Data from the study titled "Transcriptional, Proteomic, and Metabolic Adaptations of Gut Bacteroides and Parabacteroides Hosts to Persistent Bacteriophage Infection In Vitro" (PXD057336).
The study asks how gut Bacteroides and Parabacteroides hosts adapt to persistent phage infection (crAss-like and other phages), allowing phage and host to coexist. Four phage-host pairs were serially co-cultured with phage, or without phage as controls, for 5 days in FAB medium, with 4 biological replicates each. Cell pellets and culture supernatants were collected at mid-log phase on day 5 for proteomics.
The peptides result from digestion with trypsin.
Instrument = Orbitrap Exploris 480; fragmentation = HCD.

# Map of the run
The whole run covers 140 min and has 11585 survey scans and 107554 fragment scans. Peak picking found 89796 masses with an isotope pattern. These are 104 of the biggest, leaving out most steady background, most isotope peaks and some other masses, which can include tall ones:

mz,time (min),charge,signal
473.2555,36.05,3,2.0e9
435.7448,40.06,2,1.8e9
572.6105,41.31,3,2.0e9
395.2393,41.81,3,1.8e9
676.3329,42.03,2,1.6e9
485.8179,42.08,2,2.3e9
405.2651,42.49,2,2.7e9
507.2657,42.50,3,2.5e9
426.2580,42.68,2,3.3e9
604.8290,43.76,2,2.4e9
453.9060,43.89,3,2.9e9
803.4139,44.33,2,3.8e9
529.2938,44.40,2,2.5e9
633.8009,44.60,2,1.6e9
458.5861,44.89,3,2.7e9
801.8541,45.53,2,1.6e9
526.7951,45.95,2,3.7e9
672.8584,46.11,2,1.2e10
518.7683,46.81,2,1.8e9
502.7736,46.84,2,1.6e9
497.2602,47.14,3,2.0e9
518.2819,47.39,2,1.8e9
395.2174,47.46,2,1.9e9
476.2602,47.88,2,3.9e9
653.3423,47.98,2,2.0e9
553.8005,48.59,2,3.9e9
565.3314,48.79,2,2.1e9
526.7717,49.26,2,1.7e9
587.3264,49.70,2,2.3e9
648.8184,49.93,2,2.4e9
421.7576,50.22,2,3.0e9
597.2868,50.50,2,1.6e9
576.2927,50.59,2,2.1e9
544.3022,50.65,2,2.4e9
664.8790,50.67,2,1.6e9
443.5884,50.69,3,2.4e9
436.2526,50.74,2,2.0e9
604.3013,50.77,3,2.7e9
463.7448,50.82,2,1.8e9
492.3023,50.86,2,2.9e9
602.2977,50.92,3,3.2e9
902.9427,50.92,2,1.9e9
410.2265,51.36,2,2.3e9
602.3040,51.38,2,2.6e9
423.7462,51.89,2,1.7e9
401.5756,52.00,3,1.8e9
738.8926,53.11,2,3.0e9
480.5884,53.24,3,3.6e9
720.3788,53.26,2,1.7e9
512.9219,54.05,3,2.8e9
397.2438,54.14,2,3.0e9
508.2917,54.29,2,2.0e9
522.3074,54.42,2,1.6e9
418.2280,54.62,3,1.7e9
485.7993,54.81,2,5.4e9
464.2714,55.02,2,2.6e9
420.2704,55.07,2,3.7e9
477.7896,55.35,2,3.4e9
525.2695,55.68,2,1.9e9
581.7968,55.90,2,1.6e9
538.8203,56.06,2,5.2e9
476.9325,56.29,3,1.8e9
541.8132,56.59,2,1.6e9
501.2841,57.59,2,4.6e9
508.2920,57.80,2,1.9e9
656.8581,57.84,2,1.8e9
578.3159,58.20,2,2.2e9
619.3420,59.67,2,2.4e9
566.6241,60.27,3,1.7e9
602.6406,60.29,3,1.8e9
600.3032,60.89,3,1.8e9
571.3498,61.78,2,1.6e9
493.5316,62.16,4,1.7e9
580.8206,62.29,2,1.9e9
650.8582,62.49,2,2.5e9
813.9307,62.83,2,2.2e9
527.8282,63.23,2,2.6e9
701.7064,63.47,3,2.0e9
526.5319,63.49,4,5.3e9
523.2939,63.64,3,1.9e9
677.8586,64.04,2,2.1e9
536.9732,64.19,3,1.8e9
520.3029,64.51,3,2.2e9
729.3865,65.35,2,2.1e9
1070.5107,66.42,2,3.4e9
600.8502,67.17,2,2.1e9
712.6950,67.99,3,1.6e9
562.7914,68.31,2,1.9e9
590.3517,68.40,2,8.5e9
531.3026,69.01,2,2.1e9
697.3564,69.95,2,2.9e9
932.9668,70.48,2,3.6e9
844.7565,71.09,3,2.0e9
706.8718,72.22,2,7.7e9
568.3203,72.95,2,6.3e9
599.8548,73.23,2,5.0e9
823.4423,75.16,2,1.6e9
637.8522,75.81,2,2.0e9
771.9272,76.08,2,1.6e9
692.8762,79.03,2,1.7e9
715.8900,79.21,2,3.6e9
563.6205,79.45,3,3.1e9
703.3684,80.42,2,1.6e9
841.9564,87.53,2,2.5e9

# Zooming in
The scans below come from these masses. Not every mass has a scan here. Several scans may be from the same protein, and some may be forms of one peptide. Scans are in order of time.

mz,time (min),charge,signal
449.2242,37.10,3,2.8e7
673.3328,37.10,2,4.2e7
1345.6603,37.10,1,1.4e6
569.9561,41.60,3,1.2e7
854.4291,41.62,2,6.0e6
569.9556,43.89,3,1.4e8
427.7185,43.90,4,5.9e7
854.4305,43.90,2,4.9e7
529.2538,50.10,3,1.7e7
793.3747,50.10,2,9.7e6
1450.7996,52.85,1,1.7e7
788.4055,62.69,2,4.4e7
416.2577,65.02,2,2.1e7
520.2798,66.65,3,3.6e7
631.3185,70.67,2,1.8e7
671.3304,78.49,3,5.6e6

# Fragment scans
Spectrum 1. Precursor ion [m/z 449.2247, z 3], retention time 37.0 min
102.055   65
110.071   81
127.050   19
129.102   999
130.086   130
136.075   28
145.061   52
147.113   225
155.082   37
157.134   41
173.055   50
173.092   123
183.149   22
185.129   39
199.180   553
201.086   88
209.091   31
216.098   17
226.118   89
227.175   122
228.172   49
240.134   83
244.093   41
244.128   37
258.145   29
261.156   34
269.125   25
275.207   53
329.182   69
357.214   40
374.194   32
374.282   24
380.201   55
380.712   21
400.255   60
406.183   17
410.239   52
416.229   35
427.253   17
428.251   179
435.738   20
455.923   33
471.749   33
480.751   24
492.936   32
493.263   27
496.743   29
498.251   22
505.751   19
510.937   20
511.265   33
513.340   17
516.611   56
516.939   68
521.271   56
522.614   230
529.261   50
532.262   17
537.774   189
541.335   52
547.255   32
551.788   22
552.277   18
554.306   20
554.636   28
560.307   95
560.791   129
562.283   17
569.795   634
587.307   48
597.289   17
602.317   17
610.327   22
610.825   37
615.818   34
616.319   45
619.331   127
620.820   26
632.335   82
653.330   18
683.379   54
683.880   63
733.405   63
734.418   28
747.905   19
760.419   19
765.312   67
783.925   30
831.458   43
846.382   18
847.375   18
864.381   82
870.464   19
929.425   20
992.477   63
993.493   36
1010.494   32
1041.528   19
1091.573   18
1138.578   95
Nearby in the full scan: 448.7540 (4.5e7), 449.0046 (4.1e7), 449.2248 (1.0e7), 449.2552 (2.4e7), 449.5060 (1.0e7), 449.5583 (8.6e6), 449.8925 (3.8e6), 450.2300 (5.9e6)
Peptide matches:
1) DGVNEAKEEINK: 99%
Fragment ions:
y1-H2O+	129.102
y1+	147.113
y9++	537.774
y1-NH3+	130.086
imm E	102.055
a2+	145.061
b2+	173.055
y9-NH3++	529.261
y10++	587.307
y11++ iso1	616.319
y7+	831.458
y3-NH3+	357.214
a3+	244.128
y7++	416.229
y2+	261.156
y11++	615.818
y8-H2O++	471.749
y8++	480.751
y6++	380.712
y6+	760.419
Probably mixed in: LIAEKVPGNHTEEVKK, 4+, precursor 448.75. Ions: b2+ 227.175, y2+ 275.207, b4+ 427.253, y6+ 733.405, y7+ 870.464, y9+ 1041.528, y10+ 1138.578

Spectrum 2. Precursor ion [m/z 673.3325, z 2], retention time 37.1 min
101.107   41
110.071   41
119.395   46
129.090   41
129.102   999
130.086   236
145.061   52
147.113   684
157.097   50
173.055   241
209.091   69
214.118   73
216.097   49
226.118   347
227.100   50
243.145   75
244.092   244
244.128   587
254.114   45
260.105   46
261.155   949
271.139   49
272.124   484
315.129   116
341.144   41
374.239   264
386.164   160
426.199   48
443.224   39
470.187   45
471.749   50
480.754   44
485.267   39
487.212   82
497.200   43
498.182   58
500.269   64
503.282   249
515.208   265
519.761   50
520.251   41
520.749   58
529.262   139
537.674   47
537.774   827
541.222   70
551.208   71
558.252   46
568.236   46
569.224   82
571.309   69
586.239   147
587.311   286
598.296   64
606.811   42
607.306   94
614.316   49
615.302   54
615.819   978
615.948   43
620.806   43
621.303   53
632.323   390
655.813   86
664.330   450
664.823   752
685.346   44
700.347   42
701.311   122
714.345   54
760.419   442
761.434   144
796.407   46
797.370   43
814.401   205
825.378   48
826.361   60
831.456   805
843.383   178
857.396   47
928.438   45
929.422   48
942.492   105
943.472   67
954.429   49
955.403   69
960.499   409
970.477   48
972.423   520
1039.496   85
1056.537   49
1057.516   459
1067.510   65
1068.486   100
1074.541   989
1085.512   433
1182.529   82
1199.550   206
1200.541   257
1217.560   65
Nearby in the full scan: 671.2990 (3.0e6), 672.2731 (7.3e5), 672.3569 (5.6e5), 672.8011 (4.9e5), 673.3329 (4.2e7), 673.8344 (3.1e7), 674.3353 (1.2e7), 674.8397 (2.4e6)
The same neutral mass as scan 1, in a different charge state and at about the same time. The peaks in common include that scan's y1+, y2+, y6+, y7+, y8++, y9++, y10++ and y11++.
Peptide matches:
1) DGVNEAKEEINK: 99%
Fragment ions:
y1-H2O+	129.102
y9+	1074.541
y11++	615.819
y2+	261.155
y9++	537.774
y7+	831.456
prec-NH3++	664.823
y1+	147.113
a3+	244.128
b9+	972.423
b3+	272.124
y9-NH3+	1057.516
prec-H2O++	664.330
y6+	760.419
b10+	1085.512
y8+	960.499
y5+	632.323
y10++	587.311
b5+	515.208
y3+	374.239
y4+	503.282
NE internal	244.092
b2+	173.055
y1-NH3+	130.086
b11+	1199.550
b8+	843.383
b4+	386.164
y9-NH3++	529.262
NEA internal	315.129
y8-H2O+	942.492
b10-NH3+	1068.486
y11-NH3++	607.306
a5+	487.212
b6-NH3+	569.224
b11-NH3+	1182.529
y2-H2O+	243.145
VN internal	214.118
b9-NH3+	955.403
y8-NH3+	943.472
KEEI internal	500.269
b8-NH3+	826.361
b5-NH3+	498.182
b7+	714.345
y5-NH3+	615.302
a2+	145.061
GV internal	157.097
y8-H2O++	471.749
y5-H2O+	614.316
GVN internal	271.139
NE-CO internal	216.097
y9-H2O+	1056.537
b8-H2O+	825.378
b6-H2O+	568.236
b3-H2O+	254.114
y8++	480.754
b5-H2O+	497.200
y11-H2O++	606.811
imm K	101.107
NEAK internal	443.224
y4-H2O+	485.267

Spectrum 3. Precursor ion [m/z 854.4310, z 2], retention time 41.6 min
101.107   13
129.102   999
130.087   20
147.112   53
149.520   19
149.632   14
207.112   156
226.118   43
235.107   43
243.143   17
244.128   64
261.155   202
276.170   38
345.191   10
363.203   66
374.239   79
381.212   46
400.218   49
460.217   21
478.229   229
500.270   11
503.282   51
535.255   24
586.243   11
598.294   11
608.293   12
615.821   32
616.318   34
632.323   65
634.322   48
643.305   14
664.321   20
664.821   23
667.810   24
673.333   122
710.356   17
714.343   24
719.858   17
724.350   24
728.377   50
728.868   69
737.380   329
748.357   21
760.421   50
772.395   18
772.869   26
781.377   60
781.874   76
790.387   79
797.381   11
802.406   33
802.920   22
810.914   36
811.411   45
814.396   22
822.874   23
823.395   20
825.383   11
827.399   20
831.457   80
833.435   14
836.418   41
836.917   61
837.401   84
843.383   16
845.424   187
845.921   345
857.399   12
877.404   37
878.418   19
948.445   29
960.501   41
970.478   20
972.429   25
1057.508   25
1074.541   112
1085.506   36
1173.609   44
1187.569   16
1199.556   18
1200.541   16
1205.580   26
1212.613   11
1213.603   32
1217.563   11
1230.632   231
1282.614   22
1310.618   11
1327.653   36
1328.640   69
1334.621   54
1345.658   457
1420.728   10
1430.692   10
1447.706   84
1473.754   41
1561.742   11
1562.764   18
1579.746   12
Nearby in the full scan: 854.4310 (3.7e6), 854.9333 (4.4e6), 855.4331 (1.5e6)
Compared with scan 1, this peptide measures about 362.20 Da heavier. Shared peaks include that scan's y1+, y2+, y6+, y7+ and y11++. Shifted by that mass: scan 1's b2+ to 535.255 (b5+ here).
Peptide matches:
1) SFKDGVNEAKEEINK: 99%
Fragment ions:
y1-H2O+	129.102
y12+	1345.658
prec-NH3++	845.921
y13++	737.380
y11+	1230.632
b4+	478.229
y2+	261.155
prec-H2O++	845.424
a2+	207.112
y12++	673.333
y9+	1074.541
b13+	1447.706
y7+	831.457
y3+	374.239
b14++ iso1	781.874
y12-NH3+	1328.640
y13-NH3++	728.868
b3+	363.203
y5+	632.323
y2-NH3+	244.128
b14++	781.377
b12+	1334.621
y1+	147.112
y4+	503.282
y6+	760.421
y13-H2O++	728.377
KDGV internal	400.218
b6+	634.322
y14++ iso1	811.411
y10+	1173.609
b2+	235.107
y13+	1473.754
y8+	960.501
FK internal	276.170
b8+	877.404
y12-H2O+	1327.653
y14++	810.914
y11++ iso1	616.318
y14-NH3++	802.406
y11++	615.821
y11-NH3+	1213.603
b9+	948.445
b14-NH3++	772.869
b11+	1205.580
y9-NH3+	1057.508
b5+	535.255
b13++	724.350
b12++	667.810
y12-NH3++	664.821
b4-H2O+	460.217
b7+	748.357
y1-NH3+	130.087
y12-H2O++	664.321
y2-H2O+	243.143
b11-H2O+	1187.569
imm K	101.107
KEEI internal	500.270
b14+	1561.742
y11-H2O+	1212.613
b3-H2O+	345.191

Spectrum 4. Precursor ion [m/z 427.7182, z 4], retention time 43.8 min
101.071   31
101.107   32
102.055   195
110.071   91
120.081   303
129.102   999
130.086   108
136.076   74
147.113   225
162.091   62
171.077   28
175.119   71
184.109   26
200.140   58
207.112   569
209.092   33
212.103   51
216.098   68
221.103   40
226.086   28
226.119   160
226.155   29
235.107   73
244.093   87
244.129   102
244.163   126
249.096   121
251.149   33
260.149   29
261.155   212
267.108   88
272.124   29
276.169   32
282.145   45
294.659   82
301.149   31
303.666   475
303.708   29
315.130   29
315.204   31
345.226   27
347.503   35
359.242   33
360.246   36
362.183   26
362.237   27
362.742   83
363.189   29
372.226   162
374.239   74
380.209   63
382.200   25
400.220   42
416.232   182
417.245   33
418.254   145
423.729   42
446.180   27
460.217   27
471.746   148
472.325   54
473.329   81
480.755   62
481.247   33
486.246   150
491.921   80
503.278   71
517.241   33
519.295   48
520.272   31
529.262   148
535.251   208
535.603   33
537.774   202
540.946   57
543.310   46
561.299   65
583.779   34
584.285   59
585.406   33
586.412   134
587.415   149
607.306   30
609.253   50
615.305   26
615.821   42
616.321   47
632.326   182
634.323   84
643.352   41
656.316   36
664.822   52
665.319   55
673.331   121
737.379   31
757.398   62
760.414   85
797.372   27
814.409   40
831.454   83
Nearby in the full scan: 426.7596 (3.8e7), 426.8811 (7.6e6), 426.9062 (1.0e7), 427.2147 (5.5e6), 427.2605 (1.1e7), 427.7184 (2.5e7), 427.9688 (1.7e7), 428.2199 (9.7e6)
Same neutral mass as scan 3, in a different charge state, but 2 min later. Recurring here: scan 3's y3+, y4+, y5+, y6+, y7+, y11++, y12++ and y13++.
Peptide matches:
1) SFKDGVNEAKEEINK: 99%
Fragment ions:
y1-H2O+	129.102
a2+	207.112
imm F	120.081
y1+	147.113
y2+	261.155
b5+	535.251
y9++	537.774
imm E	102.055
y7++	416.232
y5+	632.326
y8-H2O++	471.746
y9-NH3++	529.262
y12++	673.331
y1-NH3+	130.086
y2-NH3+	244.129
NE internal	244.093
y6+	760.414
b6+	634.323
y7+	831.454
y13+++	491.921
y3+	374.239
b2+	235.107
y4+	503.278
NE-CO internal	216.098
y8++	480.755
AK internal	200.140
y14+++	540.946
y12-NH3++ iso1	665.319
y12-NH3++	664.822
y11++ iso1	616.321
y11++	615.821
KDGV internal	400.220
b5-H2O+	517.241
FK internal	276.169
imm K	101.107
y13++	737.379
KDG internal	301.149
y11-NH3++	607.306
DGV internal	272.124
NEA internal	315.130
b4-H2O+	460.217
y5-NH3+	615.305

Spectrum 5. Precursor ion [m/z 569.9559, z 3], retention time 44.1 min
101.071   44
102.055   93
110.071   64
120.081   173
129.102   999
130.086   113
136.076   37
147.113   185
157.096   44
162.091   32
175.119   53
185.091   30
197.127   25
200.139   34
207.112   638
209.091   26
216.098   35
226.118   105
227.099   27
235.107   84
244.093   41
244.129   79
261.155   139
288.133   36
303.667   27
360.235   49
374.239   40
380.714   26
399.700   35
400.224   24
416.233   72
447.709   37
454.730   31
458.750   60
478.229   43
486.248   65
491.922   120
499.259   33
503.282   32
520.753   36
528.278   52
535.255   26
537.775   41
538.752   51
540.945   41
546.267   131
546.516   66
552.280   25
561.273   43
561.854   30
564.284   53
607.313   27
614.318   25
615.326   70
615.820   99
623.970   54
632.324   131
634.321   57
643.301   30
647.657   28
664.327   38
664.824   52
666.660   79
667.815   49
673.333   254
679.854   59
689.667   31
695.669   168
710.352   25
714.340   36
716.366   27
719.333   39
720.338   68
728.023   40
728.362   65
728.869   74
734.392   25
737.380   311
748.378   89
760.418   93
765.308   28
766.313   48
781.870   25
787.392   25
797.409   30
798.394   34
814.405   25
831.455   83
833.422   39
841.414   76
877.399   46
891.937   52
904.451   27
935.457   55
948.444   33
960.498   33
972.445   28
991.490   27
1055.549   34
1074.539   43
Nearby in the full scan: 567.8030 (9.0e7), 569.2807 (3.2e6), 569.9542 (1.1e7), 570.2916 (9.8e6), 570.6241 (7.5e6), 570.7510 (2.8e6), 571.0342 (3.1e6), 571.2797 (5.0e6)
Same neutral mass as scan 3, in a different charge state, but 3 min later. The peaks in common include that scan's y5+, y6+, y7+, y8+, y9+, y11++, y12++ and y13++.
Peptide matches:
1) SFKDGVNEAKEEINK: 99%
Fragment ions:
y1-H2O+	129.102
a2+	207.112
y13++	737.380
y12++	673.333
y1+	147.113
imm F	120.081
y2+	261.155
y5+	632.324
y13+++	491.922
y1-NH3+	130.086
y11++	615.820
imm E	102.055
y6+	760.418
b2+	235.107
y7+	831.455
y2-NH3+	244.129
y13-NH3++	728.869
y7++	416.233
b6+	634.321
prec-NH3+++	564.284
y12-NH3++	664.824
b12++	667.815
b8+	877.399
GV internal	157.096
y9+	1074.539
b4+	478.229
NE internal	244.093
y9++	537.775
y14+++	540.945
y3+	374.239
y12-H2O++	664.327
NE-CO internal	216.098
AK internal	200.139
y8+	960.498
b9+	948.444
y4+	503.282
b5+	535.255
y6++	380.714
y5-H2O+	614.318

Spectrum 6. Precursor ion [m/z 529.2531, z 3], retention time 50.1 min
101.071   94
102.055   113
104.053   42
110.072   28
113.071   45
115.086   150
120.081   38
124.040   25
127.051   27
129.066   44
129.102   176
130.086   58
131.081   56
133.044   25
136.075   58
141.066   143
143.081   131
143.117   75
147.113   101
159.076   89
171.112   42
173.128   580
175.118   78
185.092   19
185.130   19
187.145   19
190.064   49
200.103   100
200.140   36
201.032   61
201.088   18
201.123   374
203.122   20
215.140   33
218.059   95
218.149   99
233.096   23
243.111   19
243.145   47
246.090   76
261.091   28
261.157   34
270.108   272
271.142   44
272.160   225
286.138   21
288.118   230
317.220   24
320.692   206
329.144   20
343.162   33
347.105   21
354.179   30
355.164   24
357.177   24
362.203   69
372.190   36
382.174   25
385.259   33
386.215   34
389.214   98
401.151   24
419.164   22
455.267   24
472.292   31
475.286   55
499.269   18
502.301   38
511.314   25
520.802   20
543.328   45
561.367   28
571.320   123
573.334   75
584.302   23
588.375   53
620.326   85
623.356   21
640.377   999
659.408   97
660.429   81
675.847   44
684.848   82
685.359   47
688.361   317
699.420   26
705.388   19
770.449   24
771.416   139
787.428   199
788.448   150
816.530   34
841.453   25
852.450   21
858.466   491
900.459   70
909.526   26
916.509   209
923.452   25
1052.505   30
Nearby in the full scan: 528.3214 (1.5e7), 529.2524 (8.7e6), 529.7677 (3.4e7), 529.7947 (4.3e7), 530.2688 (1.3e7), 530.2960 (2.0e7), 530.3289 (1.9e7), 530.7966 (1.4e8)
Peptide matches:
1) GC[+57.0215]EGC[+57.0215]INHDILVAK: 90%
Fragment ions:
y2-NH3+	201.123
y1-H2O+	129.102
imm E	102.055
y1+	147.113
y2+	218.149
b2+	218.059
y11++	620.326
y12++	684.848
y1-NH3+	130.086
a2+	190.064
y12-H2O++	675.847
y2-H2O+	200.140
imm H	110.072
y8+	909.526
imm C(cam)	133.044
y3+	317.220
y8++	455.267
b3+	347.105
Probably mixed in: GTEMPASPIR, 2+, precursor 529.77. Ions: b2+ 159.076, y1+ 175.118, b3+ 288.118, y5+ 543.328, y6+ 640.377, y7+ 771.416, y8+ 900.459

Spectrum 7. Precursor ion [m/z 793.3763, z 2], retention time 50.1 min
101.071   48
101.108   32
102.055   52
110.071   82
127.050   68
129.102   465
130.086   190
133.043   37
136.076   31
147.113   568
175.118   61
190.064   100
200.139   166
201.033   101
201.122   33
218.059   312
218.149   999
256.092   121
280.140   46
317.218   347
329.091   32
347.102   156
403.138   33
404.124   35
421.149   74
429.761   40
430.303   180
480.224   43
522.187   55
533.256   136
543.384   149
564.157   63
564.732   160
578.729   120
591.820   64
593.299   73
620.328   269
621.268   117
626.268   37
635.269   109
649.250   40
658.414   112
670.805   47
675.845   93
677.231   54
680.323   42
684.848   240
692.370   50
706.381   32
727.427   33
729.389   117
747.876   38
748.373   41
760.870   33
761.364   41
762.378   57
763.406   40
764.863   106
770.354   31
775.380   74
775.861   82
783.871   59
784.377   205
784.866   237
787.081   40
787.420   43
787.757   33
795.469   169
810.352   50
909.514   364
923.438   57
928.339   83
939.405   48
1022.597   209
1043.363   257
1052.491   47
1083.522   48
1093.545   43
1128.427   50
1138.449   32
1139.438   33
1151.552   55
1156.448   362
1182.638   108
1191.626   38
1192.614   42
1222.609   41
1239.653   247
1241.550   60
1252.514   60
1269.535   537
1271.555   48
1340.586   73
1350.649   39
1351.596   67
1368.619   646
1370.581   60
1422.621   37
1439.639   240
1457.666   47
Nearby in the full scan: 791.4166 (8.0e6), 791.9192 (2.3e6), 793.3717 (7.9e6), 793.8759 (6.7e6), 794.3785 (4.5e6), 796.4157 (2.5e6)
Same neutral mass as scan 6, at another charge and at about the same time. Recurring here: scan 6's b2+, b3+, y1+, y2+, y3+, y8+, y11++ and y12++.
Peptide matches:
1) GC[+57.0215]EGC[+57.0215]INHDILVAK: 99%
Fragment ions:
y2+	218.149
y1+	147.113
b11+	1269.535
y1-H2O+	129.102
y8+	909.514
b10+	1156.448
y3+	317.218
b2+	218.059
y11++	620.328
b9+	1043.363
y11+	1239.653
y12++	684.848
b13+	1439.639
prec-NH3++	784.866
y9+	1022.597
prec-H2O++	784.377
y1-NH3+	130.086
y4+	430.303
y7+	795.469
y2-H2O+	200.139
b3+	347.102
y5+	543.384
b10++	578.729
y6+	658.414
b11++	635.269
y10+	1182.638
y13++	764.863
a2+	190.064
y12-H2O++	675.845
b8+	928.339
imm H	110.071
y10++	591.820
b5+	564.157
b11-NH3+	1252.514
b9++	522.187
b6+	677.231
imm E	102.055
imm C(cam)	133.043
b11-H2O++	626.268
b13-NH3+	1422.621
b4+	404.124
y2-NH3+	201.122
imm K	101.108
b10-H2O+	1138.449
b3-H2O+	329.091

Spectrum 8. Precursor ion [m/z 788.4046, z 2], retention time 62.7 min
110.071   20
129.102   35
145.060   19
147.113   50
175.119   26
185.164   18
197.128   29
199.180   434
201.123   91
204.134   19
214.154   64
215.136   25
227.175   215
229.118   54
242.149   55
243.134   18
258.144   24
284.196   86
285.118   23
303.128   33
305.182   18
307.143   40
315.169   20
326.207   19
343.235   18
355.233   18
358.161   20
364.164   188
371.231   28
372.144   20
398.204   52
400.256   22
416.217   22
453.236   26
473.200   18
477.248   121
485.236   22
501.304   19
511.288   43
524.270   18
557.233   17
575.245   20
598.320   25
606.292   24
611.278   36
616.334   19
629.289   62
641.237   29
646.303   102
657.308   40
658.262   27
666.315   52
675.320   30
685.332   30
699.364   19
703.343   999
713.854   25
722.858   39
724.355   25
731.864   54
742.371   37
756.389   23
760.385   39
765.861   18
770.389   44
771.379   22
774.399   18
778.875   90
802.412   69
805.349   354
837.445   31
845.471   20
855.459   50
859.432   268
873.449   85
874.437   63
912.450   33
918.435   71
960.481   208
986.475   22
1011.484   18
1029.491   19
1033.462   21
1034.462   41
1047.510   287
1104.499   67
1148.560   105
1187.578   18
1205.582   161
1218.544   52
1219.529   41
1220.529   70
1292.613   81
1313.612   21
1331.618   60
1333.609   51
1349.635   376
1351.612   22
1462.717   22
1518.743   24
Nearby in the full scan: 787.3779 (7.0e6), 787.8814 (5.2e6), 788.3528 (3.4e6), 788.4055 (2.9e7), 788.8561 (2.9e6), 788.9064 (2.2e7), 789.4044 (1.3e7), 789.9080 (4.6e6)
Peptide matches:
1) ILGSGTSTGVPEIGC[+57.0215]K: 99%
Fragment ions:
y6+	703.343
a2+	199.180
y14+	1349.635
y10+	1047.510
y8+	859.432
b2+	227.175
y9+	960.481
y3+	364.164
y12+	1205.582
y4+	477.248
y11+	1148.560
b3+	284.196
y13+	1292.613
y7+	802.412
y14-H2O+	1331.618
y15++	731.864
y14-H2O++	666.315
y1+	147.113
b10-H2O+	855.459
b6-H2O+	511.288
y2+	307.143
y15-H2O++	722.858
y1-H2O+	129.102
GSGT internal	303.128
y14++	675.320
y6-H2O+	685.332
VP internal	197.128
b4+	371.231
b7-H2O+	598.320
LGS internal	258.144
y5+	606.292
b9-H2O+	756.389
y15+	1462.717
LGSG internal	315.169
b7+	616.334
b8-H2O+	699.364
GS internal	145.060
EI internal	243.134
a4+	343.235
y12-H2O+	1187.578
b9+	774.399
Probably mixed in: QLIDAC[+57.0215]GGLPEDTGK, 2+, precursor 787.38. Ions: y2+ 204.134, b2+ 242.149, y3+ 305.182, b3+ 355.233, y6+ 646.303, y10+ 1033.462, y11+ 1104.499, y12+ 1219.529

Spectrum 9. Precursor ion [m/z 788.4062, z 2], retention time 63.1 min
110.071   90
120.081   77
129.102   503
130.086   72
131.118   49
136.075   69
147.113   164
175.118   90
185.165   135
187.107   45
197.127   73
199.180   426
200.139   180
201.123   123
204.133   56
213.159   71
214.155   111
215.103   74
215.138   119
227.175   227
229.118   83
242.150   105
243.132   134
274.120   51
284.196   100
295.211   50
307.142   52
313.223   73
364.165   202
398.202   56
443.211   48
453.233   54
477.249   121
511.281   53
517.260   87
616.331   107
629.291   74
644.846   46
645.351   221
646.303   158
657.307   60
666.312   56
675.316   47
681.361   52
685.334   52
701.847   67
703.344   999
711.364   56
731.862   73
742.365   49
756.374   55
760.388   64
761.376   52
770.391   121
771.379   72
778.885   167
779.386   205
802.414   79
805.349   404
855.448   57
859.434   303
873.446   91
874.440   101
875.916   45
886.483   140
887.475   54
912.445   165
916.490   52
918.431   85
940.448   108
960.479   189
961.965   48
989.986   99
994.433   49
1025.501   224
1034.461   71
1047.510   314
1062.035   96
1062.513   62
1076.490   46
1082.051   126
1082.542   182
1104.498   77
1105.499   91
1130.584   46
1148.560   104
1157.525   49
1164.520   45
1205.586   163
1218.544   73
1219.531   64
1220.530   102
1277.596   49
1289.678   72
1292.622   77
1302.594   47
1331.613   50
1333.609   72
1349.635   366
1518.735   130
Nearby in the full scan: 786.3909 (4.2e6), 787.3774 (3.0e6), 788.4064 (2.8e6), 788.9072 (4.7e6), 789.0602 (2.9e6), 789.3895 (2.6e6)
Same precursor as scan 8 and at about the same time. Shared peaks include that scan's y9+, y10+, y11+, y12+, y13+, y14+, y14++ and y15++.
Peptide matches:
1) ILGSGTSTGVPEIGC[+57.0215]K: 99%
Fragment ions:
y6+	703.344
y1-H2O+	129.102
a2+	199.180
y14+	1349.635
y10+	1047.510
y8+	859.434
b2+	227.175
y3+	364.165
y9+	960.479
y1+	147.113
y12+	1205.586
EI internal	243.132
y4+	477.249
EI-CO internal	215.138
b7+	616.331
y11+	1148.560
b3+	284.196
y7+	802.414
y13+	1292.622
VP internal	197.127
y15++	731.862
y1-NH3+	130.086
b10-H2O+	855.448
y14-H2O++	666.312
y2+	307.142
y6-H2O+	685.334
y14-H2O+	1331.613
y14++	675.316
Probably mixed in: QLIDAC[+57.0215]GGLPEDTGK, 2+, precursor 787.38. Ions: y2+ 204.133, b2+ 242.150, y6+ 646.303, b10+ 1025.501, y11+ 1104.498, y12+ 1219.531

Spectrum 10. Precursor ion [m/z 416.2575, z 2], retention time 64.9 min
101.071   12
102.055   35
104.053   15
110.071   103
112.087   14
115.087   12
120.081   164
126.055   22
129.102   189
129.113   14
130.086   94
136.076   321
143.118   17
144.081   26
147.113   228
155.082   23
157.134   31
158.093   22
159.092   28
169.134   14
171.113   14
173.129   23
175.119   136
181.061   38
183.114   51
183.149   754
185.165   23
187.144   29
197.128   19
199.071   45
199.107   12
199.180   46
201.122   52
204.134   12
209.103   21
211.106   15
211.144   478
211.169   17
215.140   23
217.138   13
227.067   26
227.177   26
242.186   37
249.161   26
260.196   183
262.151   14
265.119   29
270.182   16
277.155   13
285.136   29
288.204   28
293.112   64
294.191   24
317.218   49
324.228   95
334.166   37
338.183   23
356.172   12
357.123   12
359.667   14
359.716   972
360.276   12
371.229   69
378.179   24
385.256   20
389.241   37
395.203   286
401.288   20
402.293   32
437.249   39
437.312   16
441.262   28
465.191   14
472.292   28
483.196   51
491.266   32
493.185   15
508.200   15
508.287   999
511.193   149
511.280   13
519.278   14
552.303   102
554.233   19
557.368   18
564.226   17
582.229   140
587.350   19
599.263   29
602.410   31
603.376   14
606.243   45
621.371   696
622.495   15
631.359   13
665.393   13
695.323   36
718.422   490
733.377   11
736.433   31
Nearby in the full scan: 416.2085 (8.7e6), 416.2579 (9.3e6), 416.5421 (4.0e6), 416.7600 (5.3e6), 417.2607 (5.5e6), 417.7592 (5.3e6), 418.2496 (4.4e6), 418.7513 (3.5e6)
Peptide matches:
1) LPILGYR: 70%
2) IPIIGYR: 25%
Fragment ions (top candidate):
y4+	508.287
y6++	359.716
a2+	183.149
y5+	621.371
y6+	718.422
b2+	211.144
imm Y	136.076
y3+	395.203
y1+	175.119
b3+	324.228
IL-CO internal	199.180
y4-NH3+	491.266
IL internal	227.177
y3-NH3+	378.179
y2+	338.183
y1-NH3+	158.093
LG-CO internal	143.118
b4+	437.312
LG internal	171.113
imm R	129.113
imm R-NH3	112.087

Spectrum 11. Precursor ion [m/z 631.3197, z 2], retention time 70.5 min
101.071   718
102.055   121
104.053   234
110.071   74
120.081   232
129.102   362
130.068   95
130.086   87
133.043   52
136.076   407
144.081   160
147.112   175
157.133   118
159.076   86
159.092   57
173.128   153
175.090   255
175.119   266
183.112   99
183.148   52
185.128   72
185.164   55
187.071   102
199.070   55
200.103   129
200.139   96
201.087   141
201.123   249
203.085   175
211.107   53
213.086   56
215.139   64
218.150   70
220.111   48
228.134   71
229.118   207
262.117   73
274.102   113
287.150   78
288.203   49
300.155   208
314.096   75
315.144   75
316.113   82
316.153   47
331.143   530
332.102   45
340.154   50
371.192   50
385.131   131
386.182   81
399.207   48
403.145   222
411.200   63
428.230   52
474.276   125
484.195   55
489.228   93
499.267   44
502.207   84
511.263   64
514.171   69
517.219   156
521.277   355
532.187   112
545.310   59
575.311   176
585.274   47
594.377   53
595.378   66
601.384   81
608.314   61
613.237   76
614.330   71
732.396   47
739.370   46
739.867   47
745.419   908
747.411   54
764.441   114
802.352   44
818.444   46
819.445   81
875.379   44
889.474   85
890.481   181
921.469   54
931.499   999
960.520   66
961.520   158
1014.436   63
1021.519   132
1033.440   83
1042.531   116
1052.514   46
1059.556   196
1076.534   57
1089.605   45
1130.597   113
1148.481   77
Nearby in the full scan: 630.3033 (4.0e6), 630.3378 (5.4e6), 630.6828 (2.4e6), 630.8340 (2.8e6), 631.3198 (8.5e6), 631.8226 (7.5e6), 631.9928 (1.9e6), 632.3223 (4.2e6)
Peptide matches:
1) MAQWLGTGLER: 99%
Fragment ions:
y8+	931.499
y7+	745.419
imm Q	101.071
b3+	331.143
y9-H2O++	521.277
y1+	175.119
a2+	175.090
imm M	104.053
y9+	1059.556
y5+	575.311
b2+	203.085
b4+	517.219
imm E	102.055
y9-NH3+	1042.531
y10+	1130.597
a4+	489.228
AQW internal	386.182
y6-H2O+	614.330
imm W	159.092
QWL internal	428.230
AQWL internal	499.267
Probably mixed in: ADLAADQLMIAK, 2+, precursor 630.34. Ions: y1+ 147.112, b2+ 187.071, y2+ 218.150, b3+ 300.155, b4+ 371.192, y7+ 818.444, y8+ 889.474, y9+ 960.520

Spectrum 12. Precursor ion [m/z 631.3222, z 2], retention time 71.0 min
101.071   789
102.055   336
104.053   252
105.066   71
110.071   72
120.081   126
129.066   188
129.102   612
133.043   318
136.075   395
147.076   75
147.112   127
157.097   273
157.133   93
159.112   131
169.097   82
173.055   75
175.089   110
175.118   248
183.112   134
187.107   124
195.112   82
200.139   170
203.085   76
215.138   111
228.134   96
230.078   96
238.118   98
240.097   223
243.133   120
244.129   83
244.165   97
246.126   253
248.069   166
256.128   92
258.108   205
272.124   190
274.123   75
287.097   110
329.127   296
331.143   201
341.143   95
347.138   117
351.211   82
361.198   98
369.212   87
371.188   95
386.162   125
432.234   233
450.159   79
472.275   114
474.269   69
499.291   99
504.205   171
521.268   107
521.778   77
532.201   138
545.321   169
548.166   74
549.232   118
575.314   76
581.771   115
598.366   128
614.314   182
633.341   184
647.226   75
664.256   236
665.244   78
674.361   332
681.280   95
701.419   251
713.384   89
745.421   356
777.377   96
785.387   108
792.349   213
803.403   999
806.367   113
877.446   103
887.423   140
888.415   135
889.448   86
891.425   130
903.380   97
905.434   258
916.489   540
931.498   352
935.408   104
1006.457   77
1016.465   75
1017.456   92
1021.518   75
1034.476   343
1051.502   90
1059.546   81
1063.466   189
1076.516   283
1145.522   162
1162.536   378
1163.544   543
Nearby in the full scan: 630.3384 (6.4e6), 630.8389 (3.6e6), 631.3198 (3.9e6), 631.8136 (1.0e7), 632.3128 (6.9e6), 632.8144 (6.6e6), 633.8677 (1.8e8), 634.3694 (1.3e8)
The same precursor as scan 11. The peaks in common include scan 11's b2+, b3+, y1+, y5+, y7+ and y8+.
Peptide matches:
1) MAQWLGTGLER: 90%
Fragment ions:
imm Q	101.071
y7+	745.421
y8+	931.498
imm E	102.055
imm M	104.053
y1+	175.118
b3+	331.143
a2+	175.089
b2+	203.085
y5+	575.314
y4+	474.269

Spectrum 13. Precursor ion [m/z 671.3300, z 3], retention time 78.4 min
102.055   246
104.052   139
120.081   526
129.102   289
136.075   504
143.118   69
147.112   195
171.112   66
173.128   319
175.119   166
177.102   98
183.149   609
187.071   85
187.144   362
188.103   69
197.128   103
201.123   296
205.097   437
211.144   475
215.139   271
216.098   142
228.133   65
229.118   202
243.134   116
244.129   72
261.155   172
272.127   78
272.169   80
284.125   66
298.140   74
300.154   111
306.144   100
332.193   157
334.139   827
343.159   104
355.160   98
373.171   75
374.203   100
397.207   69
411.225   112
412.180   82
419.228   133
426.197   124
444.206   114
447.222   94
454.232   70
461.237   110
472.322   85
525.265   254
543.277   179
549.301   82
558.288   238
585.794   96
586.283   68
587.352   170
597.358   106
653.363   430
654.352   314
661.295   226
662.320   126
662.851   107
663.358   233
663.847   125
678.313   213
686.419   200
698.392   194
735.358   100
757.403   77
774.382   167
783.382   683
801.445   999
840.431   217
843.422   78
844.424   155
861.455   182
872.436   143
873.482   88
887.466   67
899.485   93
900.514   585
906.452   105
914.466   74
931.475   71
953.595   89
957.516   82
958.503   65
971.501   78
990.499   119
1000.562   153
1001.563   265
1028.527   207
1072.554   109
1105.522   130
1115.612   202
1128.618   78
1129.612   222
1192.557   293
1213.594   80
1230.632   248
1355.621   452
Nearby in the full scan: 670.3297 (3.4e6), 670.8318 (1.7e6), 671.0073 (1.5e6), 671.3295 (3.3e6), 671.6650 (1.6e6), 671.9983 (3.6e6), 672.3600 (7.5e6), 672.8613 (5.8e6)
Peptide matches:
1) FGEIPIYSDEYTATHLR: 99%
Fragment ions:
b3+	334.139
y13++	783.382
imm F	120.081
imm Y	136.075
y11+	1355.621
b2+	205.097
y10+	1192.557
imm E	102.055
y11++	678.313
y6+	698.392
y7+	861.455
y13-H2O++	774.382
y1+	175.119
y7-NH3+	844.424
a4+	419.228
y9+	1105.522
y8+	990.499
GEI internal	300.154
PIYS internal	461.237
a3+	306.144
a2+	177.102
b4+	447.222
GEIP internal	397.207

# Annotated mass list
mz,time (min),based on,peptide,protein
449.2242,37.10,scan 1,DGVNEAKEEINK,tatA
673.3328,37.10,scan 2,DGVNEAKEEINK,tatA
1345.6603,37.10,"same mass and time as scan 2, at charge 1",DGVNEAKEEINK,tatA
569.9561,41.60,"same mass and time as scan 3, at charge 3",SFKDGVNEAKEEINK,tatA
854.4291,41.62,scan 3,SFKDGVNEAKEEINK,tatA
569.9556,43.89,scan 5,SFKDGVNEAKEEINK,tatA
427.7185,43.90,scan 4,SFKDGVNEAKEEINK,tatA
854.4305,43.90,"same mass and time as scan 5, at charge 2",SFKDGVNEAKEEINK,tatA
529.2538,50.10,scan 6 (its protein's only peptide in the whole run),GC[+57.0215]EGC[+57.0215]INHDILVAK,GNAT family N-acetyltransferase (A0A139LPR5) (rests on one peptide)
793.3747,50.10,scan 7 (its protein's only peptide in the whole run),GC[+57.0215]EGC[+57.0215]INHDILVAK,GNAT family N-acetyltransferase (A0A139LPR5) (rests on one peptide)
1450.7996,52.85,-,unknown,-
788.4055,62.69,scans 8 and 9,ILGSGTSTGVPEIGC[+57.0215]K,phnP
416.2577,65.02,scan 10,LPILGYR (I or L uncertain),phnP
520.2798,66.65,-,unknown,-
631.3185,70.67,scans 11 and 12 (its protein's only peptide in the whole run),MAQWLGTGLER,Uncharacterized protein (A0A415N558) (rests on one peptide)
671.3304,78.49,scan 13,FGEIPIYSDEYTATHLR,phnP

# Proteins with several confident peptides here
- Scans 1, 2, 3, 4 and 5: 2 peptides of Sec-independent protein translocase protein TatA (tatA, A0A139LEV7, Bacteroides intestinalis). These scans cover residues 45-59 of its 72 residues.
- Scans 8, 9, 10 and 13: 3 peptides of Phosphoribosyl 1,2-cyclic phosphodiesterase (phnP, A0A6N2W0W4, Bacteroides intestinalis). These scans cover residues 5-20, 93-109 and 155-161 of its 254 residues.